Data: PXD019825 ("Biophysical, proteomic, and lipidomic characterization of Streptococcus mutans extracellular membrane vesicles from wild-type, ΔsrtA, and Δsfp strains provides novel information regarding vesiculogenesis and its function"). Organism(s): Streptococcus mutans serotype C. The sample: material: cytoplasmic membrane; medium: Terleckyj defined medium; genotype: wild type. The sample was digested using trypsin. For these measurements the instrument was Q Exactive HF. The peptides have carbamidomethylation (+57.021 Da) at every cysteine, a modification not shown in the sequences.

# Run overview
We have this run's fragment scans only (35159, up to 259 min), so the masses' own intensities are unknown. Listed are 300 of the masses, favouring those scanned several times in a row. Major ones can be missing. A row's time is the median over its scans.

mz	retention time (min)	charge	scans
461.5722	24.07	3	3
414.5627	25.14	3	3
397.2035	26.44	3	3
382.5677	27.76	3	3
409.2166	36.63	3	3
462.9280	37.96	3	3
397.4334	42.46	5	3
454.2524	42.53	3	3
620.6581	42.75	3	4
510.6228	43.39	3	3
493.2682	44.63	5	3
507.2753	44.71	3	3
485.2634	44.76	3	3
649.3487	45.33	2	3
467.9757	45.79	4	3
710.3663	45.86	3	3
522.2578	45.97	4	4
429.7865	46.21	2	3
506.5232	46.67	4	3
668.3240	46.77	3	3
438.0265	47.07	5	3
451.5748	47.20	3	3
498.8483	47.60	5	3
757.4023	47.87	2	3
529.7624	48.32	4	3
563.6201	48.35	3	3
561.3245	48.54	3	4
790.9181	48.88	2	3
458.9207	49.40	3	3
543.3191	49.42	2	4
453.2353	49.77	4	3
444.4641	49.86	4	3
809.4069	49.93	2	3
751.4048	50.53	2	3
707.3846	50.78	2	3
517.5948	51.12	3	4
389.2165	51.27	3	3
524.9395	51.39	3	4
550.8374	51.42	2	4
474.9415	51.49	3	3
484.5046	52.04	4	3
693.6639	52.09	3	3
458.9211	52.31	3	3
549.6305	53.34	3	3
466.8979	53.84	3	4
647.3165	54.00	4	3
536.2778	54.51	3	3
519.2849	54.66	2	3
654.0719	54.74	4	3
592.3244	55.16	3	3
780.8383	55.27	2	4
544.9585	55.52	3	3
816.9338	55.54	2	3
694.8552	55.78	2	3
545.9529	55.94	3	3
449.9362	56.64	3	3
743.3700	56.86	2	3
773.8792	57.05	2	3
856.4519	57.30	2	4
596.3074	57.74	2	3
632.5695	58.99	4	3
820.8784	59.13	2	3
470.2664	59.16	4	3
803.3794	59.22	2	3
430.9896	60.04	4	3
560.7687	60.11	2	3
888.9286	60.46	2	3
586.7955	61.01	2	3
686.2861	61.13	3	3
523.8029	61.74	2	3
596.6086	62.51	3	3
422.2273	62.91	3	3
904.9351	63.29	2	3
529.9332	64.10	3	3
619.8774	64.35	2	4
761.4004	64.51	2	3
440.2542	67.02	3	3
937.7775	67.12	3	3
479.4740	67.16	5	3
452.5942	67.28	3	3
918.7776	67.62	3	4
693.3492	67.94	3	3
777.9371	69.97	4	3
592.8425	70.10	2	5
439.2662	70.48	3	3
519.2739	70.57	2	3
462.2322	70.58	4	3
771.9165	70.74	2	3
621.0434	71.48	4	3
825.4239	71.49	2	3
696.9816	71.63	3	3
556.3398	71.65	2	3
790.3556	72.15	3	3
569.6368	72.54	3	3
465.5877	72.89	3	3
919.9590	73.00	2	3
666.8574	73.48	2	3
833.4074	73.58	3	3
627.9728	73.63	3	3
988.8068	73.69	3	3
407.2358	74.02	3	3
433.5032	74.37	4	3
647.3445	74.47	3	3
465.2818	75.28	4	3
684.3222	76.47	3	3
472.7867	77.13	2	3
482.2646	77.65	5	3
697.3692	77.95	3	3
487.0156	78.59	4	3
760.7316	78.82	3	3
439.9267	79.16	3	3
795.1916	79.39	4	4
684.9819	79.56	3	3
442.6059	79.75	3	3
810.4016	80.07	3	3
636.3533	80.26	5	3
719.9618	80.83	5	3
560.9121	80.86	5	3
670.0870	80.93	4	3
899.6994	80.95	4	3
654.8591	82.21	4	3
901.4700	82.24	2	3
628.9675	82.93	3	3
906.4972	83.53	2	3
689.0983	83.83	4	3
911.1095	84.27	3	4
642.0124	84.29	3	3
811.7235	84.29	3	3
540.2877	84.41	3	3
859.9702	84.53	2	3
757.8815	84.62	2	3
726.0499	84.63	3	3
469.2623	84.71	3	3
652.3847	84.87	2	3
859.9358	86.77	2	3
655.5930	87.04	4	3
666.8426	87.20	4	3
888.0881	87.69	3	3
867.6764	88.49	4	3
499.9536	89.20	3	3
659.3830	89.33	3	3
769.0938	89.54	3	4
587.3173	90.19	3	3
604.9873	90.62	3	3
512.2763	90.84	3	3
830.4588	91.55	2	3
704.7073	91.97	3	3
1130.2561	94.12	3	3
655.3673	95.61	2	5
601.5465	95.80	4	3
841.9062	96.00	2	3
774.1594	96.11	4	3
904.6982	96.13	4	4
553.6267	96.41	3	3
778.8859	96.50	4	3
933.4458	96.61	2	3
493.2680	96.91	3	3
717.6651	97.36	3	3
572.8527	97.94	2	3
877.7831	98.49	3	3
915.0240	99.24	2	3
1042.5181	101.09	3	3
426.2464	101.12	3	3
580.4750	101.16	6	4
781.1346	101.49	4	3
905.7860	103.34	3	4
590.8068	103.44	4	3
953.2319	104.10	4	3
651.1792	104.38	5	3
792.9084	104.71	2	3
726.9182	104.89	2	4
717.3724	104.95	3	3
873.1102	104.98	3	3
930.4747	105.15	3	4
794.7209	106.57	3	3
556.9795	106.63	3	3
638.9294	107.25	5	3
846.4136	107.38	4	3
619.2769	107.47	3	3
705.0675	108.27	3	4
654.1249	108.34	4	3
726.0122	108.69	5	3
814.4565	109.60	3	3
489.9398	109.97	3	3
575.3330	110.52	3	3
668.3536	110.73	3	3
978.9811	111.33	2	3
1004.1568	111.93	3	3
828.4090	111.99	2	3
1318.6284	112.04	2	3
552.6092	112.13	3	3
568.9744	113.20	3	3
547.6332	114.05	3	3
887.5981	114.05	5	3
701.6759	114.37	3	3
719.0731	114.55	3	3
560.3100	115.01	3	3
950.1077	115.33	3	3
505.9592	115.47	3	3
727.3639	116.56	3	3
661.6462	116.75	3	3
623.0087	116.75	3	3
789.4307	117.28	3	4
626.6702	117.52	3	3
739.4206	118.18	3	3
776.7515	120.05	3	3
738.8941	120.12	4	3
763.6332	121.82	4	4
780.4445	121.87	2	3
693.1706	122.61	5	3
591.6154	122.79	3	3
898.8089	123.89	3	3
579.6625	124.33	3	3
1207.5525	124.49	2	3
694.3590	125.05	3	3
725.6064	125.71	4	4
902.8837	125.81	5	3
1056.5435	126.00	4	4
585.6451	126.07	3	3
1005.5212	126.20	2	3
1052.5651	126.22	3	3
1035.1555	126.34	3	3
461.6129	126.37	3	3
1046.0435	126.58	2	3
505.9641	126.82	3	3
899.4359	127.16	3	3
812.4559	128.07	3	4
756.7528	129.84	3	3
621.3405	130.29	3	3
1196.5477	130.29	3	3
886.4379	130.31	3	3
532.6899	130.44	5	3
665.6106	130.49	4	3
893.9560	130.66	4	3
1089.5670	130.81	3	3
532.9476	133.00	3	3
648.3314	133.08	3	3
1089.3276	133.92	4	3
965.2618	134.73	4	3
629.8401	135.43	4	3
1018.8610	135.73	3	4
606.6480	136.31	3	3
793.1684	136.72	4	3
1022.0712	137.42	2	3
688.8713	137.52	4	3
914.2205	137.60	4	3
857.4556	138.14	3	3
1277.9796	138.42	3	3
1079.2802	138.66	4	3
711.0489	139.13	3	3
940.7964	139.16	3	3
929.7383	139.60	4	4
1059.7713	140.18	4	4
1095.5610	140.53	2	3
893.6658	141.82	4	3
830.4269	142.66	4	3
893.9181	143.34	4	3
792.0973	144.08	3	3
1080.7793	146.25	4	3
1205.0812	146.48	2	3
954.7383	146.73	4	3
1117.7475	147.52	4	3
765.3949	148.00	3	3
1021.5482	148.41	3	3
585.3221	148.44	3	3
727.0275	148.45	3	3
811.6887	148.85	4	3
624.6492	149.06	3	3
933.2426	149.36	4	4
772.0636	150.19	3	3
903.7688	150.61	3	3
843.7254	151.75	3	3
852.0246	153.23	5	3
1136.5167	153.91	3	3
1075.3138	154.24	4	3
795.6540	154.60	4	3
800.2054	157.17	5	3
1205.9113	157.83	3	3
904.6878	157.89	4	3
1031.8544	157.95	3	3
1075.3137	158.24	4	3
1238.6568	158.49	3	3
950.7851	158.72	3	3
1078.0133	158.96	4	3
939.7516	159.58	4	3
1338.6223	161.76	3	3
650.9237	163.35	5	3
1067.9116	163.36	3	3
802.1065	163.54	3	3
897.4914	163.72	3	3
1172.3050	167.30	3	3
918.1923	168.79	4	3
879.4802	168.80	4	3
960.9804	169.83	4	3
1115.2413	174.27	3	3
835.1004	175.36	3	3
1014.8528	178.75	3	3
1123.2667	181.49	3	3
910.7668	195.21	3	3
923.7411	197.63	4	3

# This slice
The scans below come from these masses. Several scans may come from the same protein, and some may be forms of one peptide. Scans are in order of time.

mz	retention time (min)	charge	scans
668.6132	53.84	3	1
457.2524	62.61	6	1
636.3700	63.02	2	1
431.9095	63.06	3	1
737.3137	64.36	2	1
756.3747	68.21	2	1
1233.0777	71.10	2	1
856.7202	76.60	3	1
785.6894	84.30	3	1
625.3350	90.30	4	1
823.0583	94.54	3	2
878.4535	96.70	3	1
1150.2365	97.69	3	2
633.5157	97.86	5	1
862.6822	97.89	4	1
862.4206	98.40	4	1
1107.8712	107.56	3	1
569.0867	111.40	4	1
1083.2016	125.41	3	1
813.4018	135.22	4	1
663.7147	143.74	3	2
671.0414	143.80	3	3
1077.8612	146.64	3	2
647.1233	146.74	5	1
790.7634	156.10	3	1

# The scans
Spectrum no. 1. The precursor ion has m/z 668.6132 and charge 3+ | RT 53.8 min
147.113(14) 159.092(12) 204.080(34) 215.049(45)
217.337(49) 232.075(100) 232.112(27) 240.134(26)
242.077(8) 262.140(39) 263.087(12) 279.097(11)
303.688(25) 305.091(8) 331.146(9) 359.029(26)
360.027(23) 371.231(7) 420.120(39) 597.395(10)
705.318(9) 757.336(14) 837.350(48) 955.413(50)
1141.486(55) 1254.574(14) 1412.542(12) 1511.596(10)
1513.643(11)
Explained peaks: 147.113 = y1, 262.140 = y2, 705.318 = y6, 955.413 = y8, 1141.486 = y9, 1254.574 = y10, 1513.643 = y13, 757.336 = y13^2+, 837.350 = y14^2+, 232.075 = b2, 331.146 = b3, 204.080 = a2, 305.091 = int. CGS, 420.120 = int. CGSD, 159.092 = imm. W
Interpretation: ACVCGSDLWSYRGDDDK
How sure: almost certain

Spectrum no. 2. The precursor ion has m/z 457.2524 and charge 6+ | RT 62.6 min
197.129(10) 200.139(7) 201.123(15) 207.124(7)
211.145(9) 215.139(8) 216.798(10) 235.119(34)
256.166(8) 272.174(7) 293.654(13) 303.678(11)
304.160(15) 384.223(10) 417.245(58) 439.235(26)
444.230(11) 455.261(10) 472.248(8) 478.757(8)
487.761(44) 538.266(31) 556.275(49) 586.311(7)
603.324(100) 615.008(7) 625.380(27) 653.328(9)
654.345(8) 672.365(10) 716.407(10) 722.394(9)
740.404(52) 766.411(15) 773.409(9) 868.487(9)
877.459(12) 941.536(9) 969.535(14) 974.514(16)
Explained peaks: 625.380 = y6, 740.404 = y7, 877.459 = y8, 439.235 = y8^2+, 974.514 = y9, 487.761 = y9^2+, 256.166 = b3, 455.261 = b6, 472.248 = int. SIRD
Interpretation: ALAAAGLEVTSIRDVTPVPHN[Deamidated]GARPPK
How sure: about even

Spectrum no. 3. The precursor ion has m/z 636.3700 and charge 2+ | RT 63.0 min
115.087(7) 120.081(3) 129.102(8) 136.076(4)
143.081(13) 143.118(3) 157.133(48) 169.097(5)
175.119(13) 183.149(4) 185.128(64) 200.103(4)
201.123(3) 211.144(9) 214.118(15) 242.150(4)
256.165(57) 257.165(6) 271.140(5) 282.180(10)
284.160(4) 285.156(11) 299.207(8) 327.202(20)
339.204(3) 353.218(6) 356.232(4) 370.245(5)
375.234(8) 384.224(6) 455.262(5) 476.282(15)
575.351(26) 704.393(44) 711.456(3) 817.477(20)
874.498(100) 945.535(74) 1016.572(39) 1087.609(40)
Explained peaks: 175.119 = y1, 375.234 = y3, 476.282 = y4, 575.351 = y5, 704.393 = y6, 817.477 = y7, 874.498 = y8, 945.535 = y9, 1016.572 = y10, 1087.609 = y11, 185.128 = b2, 256.165 = b3, 327.202 = b4, 455.262 = b6, 157.133 = a2, 299.207 = a4, 115.087 = int. AA-CO, 143.081 = int. AA, 200.103 = int. AAG, 201.123 = int. VT, 214.118 = int. AAA, 242.150 = int. AGL, 271.140 = int. AAAG
Interpretation: ALAAAGLEVTSIR
How sure: almost certain

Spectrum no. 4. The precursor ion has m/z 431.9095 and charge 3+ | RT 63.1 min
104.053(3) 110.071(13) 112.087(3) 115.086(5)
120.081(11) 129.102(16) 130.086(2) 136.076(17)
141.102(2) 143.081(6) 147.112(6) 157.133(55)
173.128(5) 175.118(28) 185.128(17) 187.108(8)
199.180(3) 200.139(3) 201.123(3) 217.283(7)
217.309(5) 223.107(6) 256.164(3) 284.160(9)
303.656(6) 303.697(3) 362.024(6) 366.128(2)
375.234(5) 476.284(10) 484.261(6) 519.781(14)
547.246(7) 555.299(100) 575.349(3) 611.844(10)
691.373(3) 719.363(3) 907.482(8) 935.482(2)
Compared with scan 3, this peptide measures about 21.98 Da heavier. Recurring here: scan 3's b2, b3, y1, y3, y4 and y5.
Explained peaks: 175.118 = y1, 375.234 = y3, 476.284 = y4, 575.349 = y5, 484.261 = y9^2+, 519.781 = y10^2+, 555.299 = y11^2+, 611.844 = y12^2+, 185.128 = b2, 256.164 = b3, 719.363 = b8, 157.133 = a2, 691.373 = a8, 115.086 = int. AA-CO, 143.081 = int. AA, 173.128 = int. VT-CO, 201.123 = int. VT, 112.087 = imm. R-NH3
Interpretation: ALAAAGLEVTSIR, carrying a sodium ion in place of a proton (+21.982 Da) at an undetermined site
How sure: highly likely

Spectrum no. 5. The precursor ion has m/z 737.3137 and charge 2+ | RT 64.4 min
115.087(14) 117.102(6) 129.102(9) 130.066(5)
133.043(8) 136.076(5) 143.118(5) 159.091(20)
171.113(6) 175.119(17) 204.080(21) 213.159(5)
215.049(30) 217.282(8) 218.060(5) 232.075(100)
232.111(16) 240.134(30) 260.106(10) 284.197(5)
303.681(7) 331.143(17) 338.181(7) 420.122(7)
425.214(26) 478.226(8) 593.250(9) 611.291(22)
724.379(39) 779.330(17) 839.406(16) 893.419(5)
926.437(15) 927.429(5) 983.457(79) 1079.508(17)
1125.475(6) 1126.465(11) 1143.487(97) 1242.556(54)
Against scan 1, this peptide measures about 530.20 Da lighter. Shared peaks include scan 1's b2 and b3. Moved by the same mass: scan 1's y6 to 175.119 (y1 here), y8 to 425.214 (y3 here), y9 to 611.291 (y4 here), y10 to 724.379 (y5 here), y13 to 983.457 (y8 here).
Explained peaks: 175.119 = y1, 338.181 = y2, 425.214 = y3, 611.291 = y4, 724.379 = y5, 839.406 = y6, 926.437 = y7, 983.457 = y8, 1143.487 = y9, 1242.556 = y10, 232.075 = b2, 331.143 = b3, 1125.475 = y9-H2O, 1126.465 = y9-NH3, 204.080 = a2, 218.060 = int. CG, 232.111 = int. CV-CO, 260.106 = int. CV, 133.043 = imm. C(cam), 136.076 = imm. Y, 159.091 = imm. W
Interpretation: ACVCGSDLWSYR
How sure: almost certain

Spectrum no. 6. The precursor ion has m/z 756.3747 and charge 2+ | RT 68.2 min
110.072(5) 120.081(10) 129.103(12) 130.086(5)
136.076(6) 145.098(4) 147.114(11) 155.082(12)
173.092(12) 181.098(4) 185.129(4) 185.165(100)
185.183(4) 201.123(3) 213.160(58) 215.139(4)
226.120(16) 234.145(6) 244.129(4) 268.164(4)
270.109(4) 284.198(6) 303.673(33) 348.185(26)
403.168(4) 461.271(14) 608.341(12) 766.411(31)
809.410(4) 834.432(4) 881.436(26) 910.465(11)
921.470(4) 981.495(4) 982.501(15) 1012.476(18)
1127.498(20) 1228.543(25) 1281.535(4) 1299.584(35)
Explained peaks: 147.114 = y1, 234.145 = y2, 348.185 = y3, 461.271 = y4, 608.341 = y5, 766.411 = y7, 881.436 = y8, 1012.476 = y9, 1127.498 = y10, 1228.543 = y11, 1299.584 = y12, 213.160 = b2, 284.198 = b3, 129.103 = y1-H2O, 130.086 = y1-NH3, 185.165 = a2, 145.098 = int. AT-CO, 155.082 = int. AT-H2O, 173.092 = int. AT, 185.129 = int. IA, 120.081 = imm. F
Interpretation: VIATDMDGTFLNSK
How sure: almost certain

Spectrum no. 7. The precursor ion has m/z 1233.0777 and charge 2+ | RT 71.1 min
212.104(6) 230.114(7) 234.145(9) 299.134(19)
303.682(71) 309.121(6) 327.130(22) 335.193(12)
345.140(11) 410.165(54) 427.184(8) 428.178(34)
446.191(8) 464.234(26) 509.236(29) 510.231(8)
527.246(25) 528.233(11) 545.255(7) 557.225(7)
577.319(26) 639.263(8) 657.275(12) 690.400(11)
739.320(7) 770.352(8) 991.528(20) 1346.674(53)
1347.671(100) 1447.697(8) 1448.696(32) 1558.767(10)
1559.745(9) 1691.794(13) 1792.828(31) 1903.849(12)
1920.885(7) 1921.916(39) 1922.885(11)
Explained peaks: 234.145 = y2, 335.193 = y3, 464.234 = y4, 577.319 = y5, 690.400 = y6, 991.528 = y9, 1346.674 = y12, 1447.697 = y13, 1920.885 = y17, 345.140 = b3, 446.191 = b4, 545.255 = b5, 1558.767 = y14-NH3, 1903.849 = y17-NH3, 327.130 = b3-H2O, 428.178 = b4-H2O, 527.246 = b5-H2O, 528.233 = b5-NH3, 657.275 = b6-NH3, 212.104 = int. QT-H2O, 230.114 = int. QT, 427.184 = int. PEEA
Interpretation: ESQTVETDQTPEEATEIIETSK
How sure: almost certain

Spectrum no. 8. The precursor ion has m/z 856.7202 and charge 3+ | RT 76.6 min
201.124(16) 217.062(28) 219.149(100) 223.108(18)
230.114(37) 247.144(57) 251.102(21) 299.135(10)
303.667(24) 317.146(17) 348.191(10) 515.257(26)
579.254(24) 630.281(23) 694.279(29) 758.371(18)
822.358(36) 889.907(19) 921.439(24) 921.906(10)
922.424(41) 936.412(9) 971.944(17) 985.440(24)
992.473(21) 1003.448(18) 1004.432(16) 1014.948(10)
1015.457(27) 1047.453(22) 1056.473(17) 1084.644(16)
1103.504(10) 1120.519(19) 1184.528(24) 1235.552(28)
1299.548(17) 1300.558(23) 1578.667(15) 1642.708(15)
Explained peaks: 579.254 = y4, 694.279 = y5, 985.440 = y7, 1056.473 = y8, 1184.528 = y9, 1299.548 = y10, 1642.708 = y13, 921.906 = y15^2+, 1003.448 = y16^2+, 247.144 = b2, 348.191 = b3, 515.257 = y4-CH4SO, 630.281 = y5-CH4SO, 758.371 = y6-CH4SO, 921.439 = y7-CH4SO, 992.473 = y8-CH4SO, 889.907 = y15-CH4SO^2+, 219.149 = a2, 299.135 = int. TQS-H2O, 317.146 = int. TQS, 1300.558 = y10 M+1
Interpretation: VFTQSYSLDDIDQAYKDM[Oxidation]QER
How sure: almost certain

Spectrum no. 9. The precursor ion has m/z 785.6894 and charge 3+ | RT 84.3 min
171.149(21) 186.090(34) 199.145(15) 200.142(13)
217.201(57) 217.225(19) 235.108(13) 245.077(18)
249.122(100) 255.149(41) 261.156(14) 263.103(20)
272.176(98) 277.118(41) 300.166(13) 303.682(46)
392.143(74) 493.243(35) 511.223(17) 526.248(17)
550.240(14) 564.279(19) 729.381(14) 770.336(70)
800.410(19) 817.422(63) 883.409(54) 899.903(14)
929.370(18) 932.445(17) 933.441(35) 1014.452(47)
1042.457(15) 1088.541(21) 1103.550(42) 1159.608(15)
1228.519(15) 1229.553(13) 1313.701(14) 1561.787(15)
Explained peaks: 261.156 = y2
Interpretation: GDEVVTIGGM[Oxidation]YAVVDEVDNDNK
How sure: about even

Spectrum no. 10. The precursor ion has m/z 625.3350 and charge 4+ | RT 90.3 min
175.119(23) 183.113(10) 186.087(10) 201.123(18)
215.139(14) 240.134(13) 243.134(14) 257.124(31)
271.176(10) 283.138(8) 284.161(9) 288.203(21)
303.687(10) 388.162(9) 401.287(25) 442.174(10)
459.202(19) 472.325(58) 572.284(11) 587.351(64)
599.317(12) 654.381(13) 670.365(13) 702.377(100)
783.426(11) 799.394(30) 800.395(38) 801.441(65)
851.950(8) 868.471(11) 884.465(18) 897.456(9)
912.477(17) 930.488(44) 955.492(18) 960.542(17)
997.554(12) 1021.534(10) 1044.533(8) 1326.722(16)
Explained peaks: 175.119 = y1, 288.203 = y2, 401.287 = y3, 472.325 = y4, 587.351 = y5, 702.377 = y6, 801.441 = y7, 930.488 = y8, 1326.722 = y12, 257.124 = b3, 388.162 = b4, 459.202 = b5, 572.284 = b6, 271.176 = y2-NH3, 912.477 = y8-H2O, 442.174 = b5-NH3, 897.456 = b9-H2O, 186.087 = int. GQ, 215.139 = int. TI, 243.134 = int. IE, 284.161 = int. PSV
Interpretation: AGQMAIETIEKPSVIEVDDAIIR
How sure: almost certain

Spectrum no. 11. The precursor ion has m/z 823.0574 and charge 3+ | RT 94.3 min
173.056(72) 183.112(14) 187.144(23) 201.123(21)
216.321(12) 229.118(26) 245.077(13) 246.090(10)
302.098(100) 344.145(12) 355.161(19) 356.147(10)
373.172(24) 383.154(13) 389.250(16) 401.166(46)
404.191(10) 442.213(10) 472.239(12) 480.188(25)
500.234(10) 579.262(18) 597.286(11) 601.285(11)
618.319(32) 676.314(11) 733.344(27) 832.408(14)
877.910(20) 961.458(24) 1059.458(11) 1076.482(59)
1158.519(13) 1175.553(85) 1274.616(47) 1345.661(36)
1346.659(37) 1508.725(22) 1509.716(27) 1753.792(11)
Explained peaks: 389.250 = y3, 618.319 = y5, 733.344 = y6, 832.408 = y7, 961.458 = y8, 1076.482 = y9, 1175.553 = y10, 1274.616 = y11, 1345.661 = y12, 1508.725 = y13, 1753.792 = y16, 173.056 = b2, 302.098 = b3, 401.166 = b4, 500.234 = b5, 601.285 = b6, 1059.458 = y9-NH3, 1158.519 = y10-NH3, 383.154 = b4-H2O, 373.172 = a4, 472.239 = a5, 183.112 = int. VT-H2O, 201.123 = int. VT, 229.118 = int. EV, 245.077 = int. DE, 246.090 = int. GGM, 344.145 = int. DEV, 1346.659 = y12 M+1, 1509.716 = y13 M+1
Interpretation: GDEVVTIGGMYAVVDEVDNDNKK
How sure: almost certain

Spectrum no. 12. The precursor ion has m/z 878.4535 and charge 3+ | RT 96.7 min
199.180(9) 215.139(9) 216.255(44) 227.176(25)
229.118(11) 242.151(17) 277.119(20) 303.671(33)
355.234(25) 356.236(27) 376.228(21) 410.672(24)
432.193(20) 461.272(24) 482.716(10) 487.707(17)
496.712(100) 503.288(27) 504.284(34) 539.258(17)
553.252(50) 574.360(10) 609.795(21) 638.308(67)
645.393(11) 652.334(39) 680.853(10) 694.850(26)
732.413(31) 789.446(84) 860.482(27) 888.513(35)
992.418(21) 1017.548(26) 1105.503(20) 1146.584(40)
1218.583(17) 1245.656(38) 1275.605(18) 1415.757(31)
Explained peaks: no ion series assigned
Interpretation: unknown

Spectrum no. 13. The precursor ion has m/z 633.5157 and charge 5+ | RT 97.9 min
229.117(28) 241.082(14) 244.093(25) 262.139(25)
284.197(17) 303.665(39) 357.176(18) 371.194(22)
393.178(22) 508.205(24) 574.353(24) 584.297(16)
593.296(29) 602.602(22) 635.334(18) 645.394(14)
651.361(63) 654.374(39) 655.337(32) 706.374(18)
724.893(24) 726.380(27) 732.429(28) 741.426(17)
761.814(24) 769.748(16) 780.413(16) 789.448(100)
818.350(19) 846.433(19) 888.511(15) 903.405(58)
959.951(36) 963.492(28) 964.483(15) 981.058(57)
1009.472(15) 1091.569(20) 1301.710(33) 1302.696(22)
Explained peaks: no ion series assigned
Interpretation: no confident match

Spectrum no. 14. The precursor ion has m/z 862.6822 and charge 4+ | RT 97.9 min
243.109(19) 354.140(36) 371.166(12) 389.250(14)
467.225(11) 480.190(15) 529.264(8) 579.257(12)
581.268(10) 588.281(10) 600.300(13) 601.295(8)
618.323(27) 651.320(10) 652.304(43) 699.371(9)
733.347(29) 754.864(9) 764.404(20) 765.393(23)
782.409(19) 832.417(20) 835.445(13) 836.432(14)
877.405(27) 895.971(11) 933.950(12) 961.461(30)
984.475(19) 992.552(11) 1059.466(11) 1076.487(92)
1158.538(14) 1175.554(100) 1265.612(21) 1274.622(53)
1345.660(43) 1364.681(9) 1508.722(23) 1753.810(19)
Relative to scan 11, the neutral mass is about 980.55 Da heavier. Shared peaks include scan 11's y7, y8, y9, y10, y11, y12, y13 and y16.
Explained peaks: 389.250 = y3, 618.323 = y5, 733.347 = y6, 832.417 = y7, 961.461 = y8, 1076.487 = y9, 1175.554 = y10, 588.281 = y10^2+, 1274.622 = y11, 1345.660 = y12, 1508.722 = y13, 754.864 = y13^2+, 1753.810 = y16, 877.405 = y16^2+, 933.950 = y17^2+, 984.475 = y18^2+, 243.109 = b2, 371.166 = b3, 782.409 = b7, 601.295 = y5-NH3, 1059.466 = y9-NH3, 1158.538 = y10-NH3, 354.140 = b3-NH3, 467.225 = b4-NH3, 581.268 = b5-NH3, 651.320 = b6-H2O, 652.304 = b6-NH3, 764.404 = b7-H2O, 765.393 = b7-NH3, 835.445 = b8-H2O, 836.432 = b8-NH3, 1265.612 = b12-NH3, 1364.681 = b13-NH3, 895.971 = b18-H2O^2+
Interpretation: QNQLNAIAKGDEVVTIGGMYAVVDEVDNDNKK
How sure: almost certain

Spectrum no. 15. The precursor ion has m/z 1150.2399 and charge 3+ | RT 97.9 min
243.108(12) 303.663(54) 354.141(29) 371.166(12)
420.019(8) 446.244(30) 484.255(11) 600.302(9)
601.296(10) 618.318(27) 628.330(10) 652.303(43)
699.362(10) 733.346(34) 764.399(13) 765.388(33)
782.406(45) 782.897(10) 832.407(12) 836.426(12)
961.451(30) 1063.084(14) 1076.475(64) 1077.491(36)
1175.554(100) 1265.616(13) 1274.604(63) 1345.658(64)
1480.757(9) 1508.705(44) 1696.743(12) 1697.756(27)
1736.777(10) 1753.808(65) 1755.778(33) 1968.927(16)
Explained peaks: 618.318 = y5, 733.346 = y6, 832.407 = y7, 961.451 = y8, 1076.475 = y9, 1175.554 = y10, 1274.604 = y11, 1345.658 = y12, 1508.705 = y13, 1753.808 = y16, 243.108 = b2, 371.166 = b3, 484.255 = b4, 782.406 = b7, 1480.757 = b14, 600.302 = y5-H2O, 601.296 = y5-NH3, 1736.777 = y16-NH3, 354.141 = b3-NH3, 652.303 = b6-NH3, 764.399 = b7-H2O, 765.388 = b7-NH3, 836.426 = b8-NH3, 1265.616 = b12-NH3, 782.897 = b15-NH3^2+
Interpretation: QNQLNAIAKGDEVVTIGGMYAVVDEVDNDNKK at M+1
How sure: highly likely

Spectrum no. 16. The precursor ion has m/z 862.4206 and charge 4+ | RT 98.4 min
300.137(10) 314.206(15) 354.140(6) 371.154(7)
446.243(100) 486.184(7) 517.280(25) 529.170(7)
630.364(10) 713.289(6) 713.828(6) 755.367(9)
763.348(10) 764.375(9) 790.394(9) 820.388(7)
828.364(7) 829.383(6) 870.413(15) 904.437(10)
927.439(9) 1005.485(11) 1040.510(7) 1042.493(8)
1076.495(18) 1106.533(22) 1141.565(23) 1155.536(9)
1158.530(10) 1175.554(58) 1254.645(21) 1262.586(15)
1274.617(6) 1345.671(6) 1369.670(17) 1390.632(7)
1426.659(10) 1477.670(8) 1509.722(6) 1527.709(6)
Relative to scan 14, this peptide measures about 1.05 Da lighter. The peaks in common include scan 14's y9, y10, y11 and y12.
Explained peaks: 1076.495 = y9, 1175.554 = y10, 1274.617 = y11, 1345.671 = y12, 354.140 = b3, 1158.530 = y10-NH3, 1042.493 = b20-H2O^2+, 314.206 = int. VTI
Interpretation: [Gln->pyro-Glu]-QNQLNAIAKGDEVVTIGGM[Oxidation]YAVVDEVDNDNKK
How sure: about even

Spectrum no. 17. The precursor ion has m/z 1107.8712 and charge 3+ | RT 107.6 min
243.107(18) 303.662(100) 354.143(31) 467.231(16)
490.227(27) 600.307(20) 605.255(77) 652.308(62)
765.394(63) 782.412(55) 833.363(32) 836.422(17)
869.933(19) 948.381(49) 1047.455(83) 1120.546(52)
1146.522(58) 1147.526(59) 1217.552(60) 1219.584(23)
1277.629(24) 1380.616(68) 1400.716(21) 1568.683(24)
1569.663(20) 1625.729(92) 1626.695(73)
Explained peaks: 490.227 = y4, 605.255 = y5, 833.363 = y7, 948.381 = y8, 1047.455 = y9, 1146.522 = y10, 1217.552 = y11, 1380.616 = y12, 1568.683 = y14, 1625.729 = y15, 243.107 = b2, 782.412 = b7, 354.143 = b3-NH3, 467.231 = b4-NH3, 652.308 = b6-NH3, 765.394 = b7-NH3, 836.422 = b8-NH3, 1147.526 = y10 M+1
Interpretation: QNQLNAIAKGDEVVTIGGMYAVVDEVDNDNK at M+2
How sure: about even
Close rivals: QNQLN[Deamidated]AIAKGDEVVTIGGMYAVVDEVDNDNK at M+1 (less likely); QNQ[Deamidated]LNAIAKGDEVVTIGGMYAVVDEVDNDNK at M+1 (less likely); QN[Deamidated]QLNAIAKGDEVVTIGGMYAVVDEVDNDNK at M+1 (less likely)

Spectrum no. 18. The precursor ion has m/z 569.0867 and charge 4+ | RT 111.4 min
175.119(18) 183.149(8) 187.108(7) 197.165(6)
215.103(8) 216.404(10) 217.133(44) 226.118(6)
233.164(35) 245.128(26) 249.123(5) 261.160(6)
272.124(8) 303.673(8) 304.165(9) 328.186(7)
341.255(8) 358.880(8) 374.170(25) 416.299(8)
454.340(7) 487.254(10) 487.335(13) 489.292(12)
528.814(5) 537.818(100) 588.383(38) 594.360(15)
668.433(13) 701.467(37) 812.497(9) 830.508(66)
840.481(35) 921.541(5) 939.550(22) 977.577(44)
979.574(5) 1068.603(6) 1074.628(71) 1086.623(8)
Explained peaks: 175.119 = y1, 416.299 = y3, 487.335 = y4, 588.383 = y5, 701.467 = y6, 830.508 = y7, 977.577 = y8, 489.292 = y8^2+, 1074.628 = y9, 537.818 = y9^2+, 358.880 = y9^3+, 594.360 = y10^2+, 341.255 = b3, 454.340 = b4, 668.433 = b6, 840.481 = b8, 939.550 = b9, 1086.623 = b10, 812.497 = y7-H2O, 528.814 = y9-H2O^2+, 921.541 = b9-H2O, 1068.603 = b10-H2O, 187.108 = int. DV-CO, 215.103 = int. DV, 217.133 = int. PF-CO, 233.164 = int. FL-CO, 245.128 = int. PF, 261.160 = int. FL, 272.124 = int. VDG, 304.165 = int. GVF, 328.186 = int. VLD, 374.170 = int. PFE, 487.254 = int. LPFE
Interpretation: KIVLDVDGVFLPFELTAIKR
How sure: almost certain

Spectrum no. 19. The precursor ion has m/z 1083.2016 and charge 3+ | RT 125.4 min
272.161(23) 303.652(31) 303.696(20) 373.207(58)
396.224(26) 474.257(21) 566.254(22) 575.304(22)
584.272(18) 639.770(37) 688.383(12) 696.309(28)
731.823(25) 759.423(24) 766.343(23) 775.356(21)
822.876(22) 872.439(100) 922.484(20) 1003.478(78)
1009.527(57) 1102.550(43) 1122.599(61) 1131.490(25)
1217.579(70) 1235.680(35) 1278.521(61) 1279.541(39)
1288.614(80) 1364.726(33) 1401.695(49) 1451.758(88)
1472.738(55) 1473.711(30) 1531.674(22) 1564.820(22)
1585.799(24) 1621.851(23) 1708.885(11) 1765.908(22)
Explained peaks: 872.439 = y8, 1003.478 = y9, 1102.550 = y10, 1217.579 = y11, 1288.614 = y12, 1401.695 = y13, 1472.738 = y14, 1585.799 = y15, 396.224 = b4, 1131.490 = b11, 1278.521 = b12, 1531.674 = b15-H2O
Interpretation: IPGQPSDYSEGM[Oxidation]IASLLALADVMPTGYHAAR
How sure: highly likely
Probable second peptide in the scan: SLAEGSGLSEIISYALTTPEK (2+, m/z 1083.56): 272.161 = b3, 373.207 = y3, 474.257 = y4, 575.304 = y5, 688.383 = y6, 759.423 = y7, 922.484 = y8, 1009.527 = y9, 1122.599 = y10, 1364.726 = y12, 1451.758 = y13

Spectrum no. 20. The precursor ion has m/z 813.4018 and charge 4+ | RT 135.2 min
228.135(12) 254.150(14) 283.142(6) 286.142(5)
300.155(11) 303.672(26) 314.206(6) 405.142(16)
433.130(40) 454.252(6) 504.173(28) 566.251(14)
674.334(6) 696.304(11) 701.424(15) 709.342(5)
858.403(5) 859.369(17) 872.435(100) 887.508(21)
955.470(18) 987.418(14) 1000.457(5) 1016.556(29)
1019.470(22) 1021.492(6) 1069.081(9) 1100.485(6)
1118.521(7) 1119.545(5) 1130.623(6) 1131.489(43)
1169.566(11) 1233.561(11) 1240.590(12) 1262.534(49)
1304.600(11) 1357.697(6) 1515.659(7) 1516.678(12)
Explained peaks: 454.252 = y4, 674.334 = y6, 872.435 = y8, 1019.470 = y9, 1233.561 = y11, 1304.600 = y12, 709.342 = y13^2+, 858.403 = b8, 1131.489 = b11, 1262.534 = b12, 955.470 = y9-CH4SO, 1169.566 = y11-CH4SO, 1515.659 = b15-H2O, 283.142 = int. PGQ, 300.155 = int. LAD, 314.206 = int. SLL, 405.142 = int. SEGM
Interpretation: IPGQPSDYSEGMIASLLALADVM[Oxidation]PTGYHAAR at M+3
How sure: highly likely

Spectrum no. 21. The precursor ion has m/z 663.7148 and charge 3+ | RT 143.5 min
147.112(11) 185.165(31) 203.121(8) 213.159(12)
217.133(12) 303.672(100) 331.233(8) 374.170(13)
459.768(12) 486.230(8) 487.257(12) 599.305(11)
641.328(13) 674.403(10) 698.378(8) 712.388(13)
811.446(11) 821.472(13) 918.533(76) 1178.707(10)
Explained peaks: 147.112 = y1, 331.233 = y3, 674.403 = y6, 821.472 = y7, 918.533 = y8, 459.768 = y8^2+, 213.159 = b2, 712.388 = b7, 811.446 = b8, 185.165 = a2, 374.170 = int. PFE, 487.257 = int. LPFE
Interpretation: IVLDVDGVFLPFELTAIK
How sure: highly likely

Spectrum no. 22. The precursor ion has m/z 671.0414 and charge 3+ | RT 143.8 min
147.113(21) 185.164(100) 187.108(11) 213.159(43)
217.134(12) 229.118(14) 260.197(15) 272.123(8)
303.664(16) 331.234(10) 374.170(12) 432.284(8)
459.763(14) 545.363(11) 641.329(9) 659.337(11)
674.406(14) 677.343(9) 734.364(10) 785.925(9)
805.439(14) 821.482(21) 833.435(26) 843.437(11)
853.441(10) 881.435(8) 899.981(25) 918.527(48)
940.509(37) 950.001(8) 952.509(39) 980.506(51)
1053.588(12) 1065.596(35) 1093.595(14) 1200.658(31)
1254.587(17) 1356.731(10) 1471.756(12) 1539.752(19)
Relative to scan 21, this peptide measures about 21.98 Da heavier. Recurring here: that scan's b2, y1, y3, y6, y7, y8 and y8^2+. Moved by the same mass: scan 21's b7 to 734.364, b8 to 833.435.
Explained peaks: 147.113 = y1, 260.197 = y2, 331.234 = y3, 432.284 = y4, 545.363 = y5, 674.406 = y6, 821.482 = y7, 918.527 = y8, 459.763 = y8^2+, 1471.756 = y13, 785.925 = y14^2+, 843.437 = y15^2+, 899.981 = y16^2+, 213.159 = b2, 677.343 = b6, 734.364 = b7, 833.435 = b8, 980.506 = b9, 1093.595 = b10, 940.509 = y17-H2O^2+, 659.337 = b6-H2O, 185.164 = a2, 805.439 = a8, 952.509 = a9, 1065.596 = a10, 229.118 = int. LD, 374.170 = int. PFE
Interpretation: IVLDVDGVFLPFELTAIK + a sodium ion in place of a proton (+21.982 Da) (site open)
How sure: highly likely

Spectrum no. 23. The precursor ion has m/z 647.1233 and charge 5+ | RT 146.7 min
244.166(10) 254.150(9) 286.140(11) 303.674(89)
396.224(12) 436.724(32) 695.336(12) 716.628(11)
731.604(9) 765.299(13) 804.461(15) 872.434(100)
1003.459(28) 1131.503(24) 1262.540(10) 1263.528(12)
Against scan 19, the neutral mass is about 16.00 Da lighter. Recurring here: scan 19's b4, b11, y8 and y9. Shifted by that mass: scan 19's b12 to 1262.540.
Explained peaks: 872.434 = y8, 436.724 = y8^2+, 1003.459 = y9, 396.224 = b4, 695.336 = b7, 1131.503 = b11, 1262.540 = b12, 286.140 = int. ADV
Interpretation: IPGQPSDYSEGMIASLLALADVMPTGYHAAR
How sure: about even

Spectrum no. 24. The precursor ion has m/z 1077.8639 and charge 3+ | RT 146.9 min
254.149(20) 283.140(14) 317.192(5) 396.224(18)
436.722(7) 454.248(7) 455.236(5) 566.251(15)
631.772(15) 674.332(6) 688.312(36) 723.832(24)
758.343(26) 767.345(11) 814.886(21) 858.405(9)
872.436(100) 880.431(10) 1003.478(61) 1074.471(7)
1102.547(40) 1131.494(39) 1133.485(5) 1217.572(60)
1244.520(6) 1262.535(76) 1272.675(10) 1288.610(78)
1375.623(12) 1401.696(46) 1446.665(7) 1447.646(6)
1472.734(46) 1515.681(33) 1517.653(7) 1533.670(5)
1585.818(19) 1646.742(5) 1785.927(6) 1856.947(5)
Explained peaks: 317.192 = y3, 454.248 = y4, 674.332 = y6, 872.436 = y8, 436.722 = y8^2+, 1003.478 = y9, 1102.547 = y10, 1217.572 = y11, 1288.610 = y12, 1401.696 = y13, 1472.734 = y14, 1585.818 = y15, 1785.927 = y17, 1856.947 = y18, 396.224 = b4, 858.405 = b8, 1074.471 = b10, 1131.494 = b11, 1262.535 = b12, 1375.623 = b13, 1446.665 = b14, 1533.670 = b15, 1244.520 = b12-H2O, 1515.681 = b15-H2O, 283.140 = int. GQP
Interpretation: PIGQPSDYSEGMIASLLALADVMPTGYHAAR
How sure: about even
Close rivals: IPGQPSDYSEGMIASLLALADVMPTGYHAAR (less likely)

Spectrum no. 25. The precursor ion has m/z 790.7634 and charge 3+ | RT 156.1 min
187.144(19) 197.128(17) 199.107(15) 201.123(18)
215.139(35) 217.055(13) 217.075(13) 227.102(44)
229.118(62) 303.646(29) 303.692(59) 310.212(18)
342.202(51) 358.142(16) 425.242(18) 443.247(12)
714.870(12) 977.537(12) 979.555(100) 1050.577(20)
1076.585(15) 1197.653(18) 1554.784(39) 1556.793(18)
Explained peaks: 979.555 = y9, 1050.577 = y10, 1197.653 = y11, 1554.784 = y14, 229.118 = b2, 342.202 = b3, 201.123 = a2, 187.144 = int. LT-CO, 197.128 = int. LT-H2O, 199.107 = int. PE-CO, 215.139 = int. LT, 227.102 = int. PE, 358.142 = int. PEM, 443.247 = int. DILT
Interpretation: IDILTLFPEMFAPLEHSIVGK
How sure: highly likely

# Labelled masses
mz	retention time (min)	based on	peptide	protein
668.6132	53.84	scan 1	ACVCGSDLWSYRGDDDK	Zinc-dependent alcohol dehydrogenase family protein (A0AAX1K303)
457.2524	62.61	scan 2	ALAAAGLEVTSIRDVTPVPHN[Deamidated]GARPPK (uncertain)	rpsK, if the peptide is right
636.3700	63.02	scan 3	ALAAAGLEVTSIR	rpsK
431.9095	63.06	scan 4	ALAAAGLEVTSIR, carrying a sodium ion in place of a proton (+21.982 Da) at an undetermined site	rpsK
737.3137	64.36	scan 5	ACVCGSDLWSYR	Zinc-dependent alcohol dehydrogenase family protein (A0AAX1K303)
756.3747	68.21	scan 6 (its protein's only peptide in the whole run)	VIATDMDGTFLNSK	HAD family hydrolase (A0AAX1K3V9) (rests on one peptide)
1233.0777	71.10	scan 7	ESQTVETDQTPEEATEIIETSK	Secreted protein (Q8DSJ6)
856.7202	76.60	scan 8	VFTQSYSLDDIDQAYKDM[Oxidation]QER	Zinc-dependent alcohol dehydrogenase family protein (A0AAX1K303)
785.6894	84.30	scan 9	GDEVVTIGGM[Oxidation]YAVVDEVDNDNK (uncertain)	Secreted protein (Q8DSJ6), if the peptide is right
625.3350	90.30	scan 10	AGQMAIETIEKPSVIEVDDAIIR	Zinc-dependent alcohol dehydrogenase family protein (A0AAX1K303)
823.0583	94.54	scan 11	GDEVVTIGGMYAVVDEVDNDNKK	Secreted protein (Q8DSJ6)
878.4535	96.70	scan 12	no label	-
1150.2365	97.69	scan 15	QNQLNAIAKGDEVVTIGGMYAVVDEVDNDNKK at M+1	Secreted protein (Q8DSJ6)
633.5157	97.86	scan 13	no label	-
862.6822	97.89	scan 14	QNQLNAIAKGDEVVTIGGMYAVVDEVDNDNKK	Secreted protein (Q8DSJ6)
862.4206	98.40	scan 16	[Gln->pyro-Glu]-QNQLNAIAKGDEVVTIGGM[Oxidation]YAVVDEVDNDNKK (uncertain)	Secreted protein (Q8DSJ6), if the peptide is right
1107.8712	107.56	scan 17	QNQLNAIAKGDEVVTIGGMYAVVDEVDNDNK at M+2 (uncertain)	Secreted protein (Q8DSJ6)
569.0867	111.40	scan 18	KIVLDVDGVFLPFELTAIKR	Secreted protein (Q8DSJ6)
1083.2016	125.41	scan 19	IPGQPSDYSEGM[Oxidation]IASLLALADVMPTGYHAAR	Zinc-dependent alcohol dehydrogenase family protein (A0AAX1K303)
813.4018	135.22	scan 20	IPGQPSDYSEGMIASLLALADVM[Oxidation]PTGYHAAR at M+3	Zinc-dependent alcohol dehydrogenase family protein (A0AAX1K303)
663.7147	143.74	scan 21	IVLDVDGVFLPFELTAIK	Secreted protein (Q8DSJ6)
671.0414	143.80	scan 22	IVLDVDGVFLPFELTAIK with a sodium ion in place of a proton (+21.982 Da) (unlocalised)	Secreted protein (Q8DSJ6)
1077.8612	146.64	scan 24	PIGQPSDYSEGMIASLLALADVMPTGYHAAR (uncertain)	-
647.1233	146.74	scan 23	IPGQPSDYSEGMIASLLALADVMPTGYHAAR (uncertain)	Zinc-dependent alcohol dehydrogenase family protein (A0AAX1K303), if the peptide is right
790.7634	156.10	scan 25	IDILTLFPEMFAPLEHSIVGK	trmD

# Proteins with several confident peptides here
- Scans 1, 5, 8, 10, 19 and 20: 5 peptides of Zinc-dependent alcohol dehydrogenase family protein (IGS65_009140, A0AAX1K303). These scans cover residues 9-31, 35-51, 134-164 and 318-338 of its 349 residues. Scan 23 may belong here too.
- Scans 7, 11, 14, 15, 17, 18, 21 and 22: 6 peptides of Secreted protein (SMU_1787c, Q8DSJ6). These scans cover residues 31-81 and 86-107 of its 127 residues. Scans 9 and 16 may belong here too.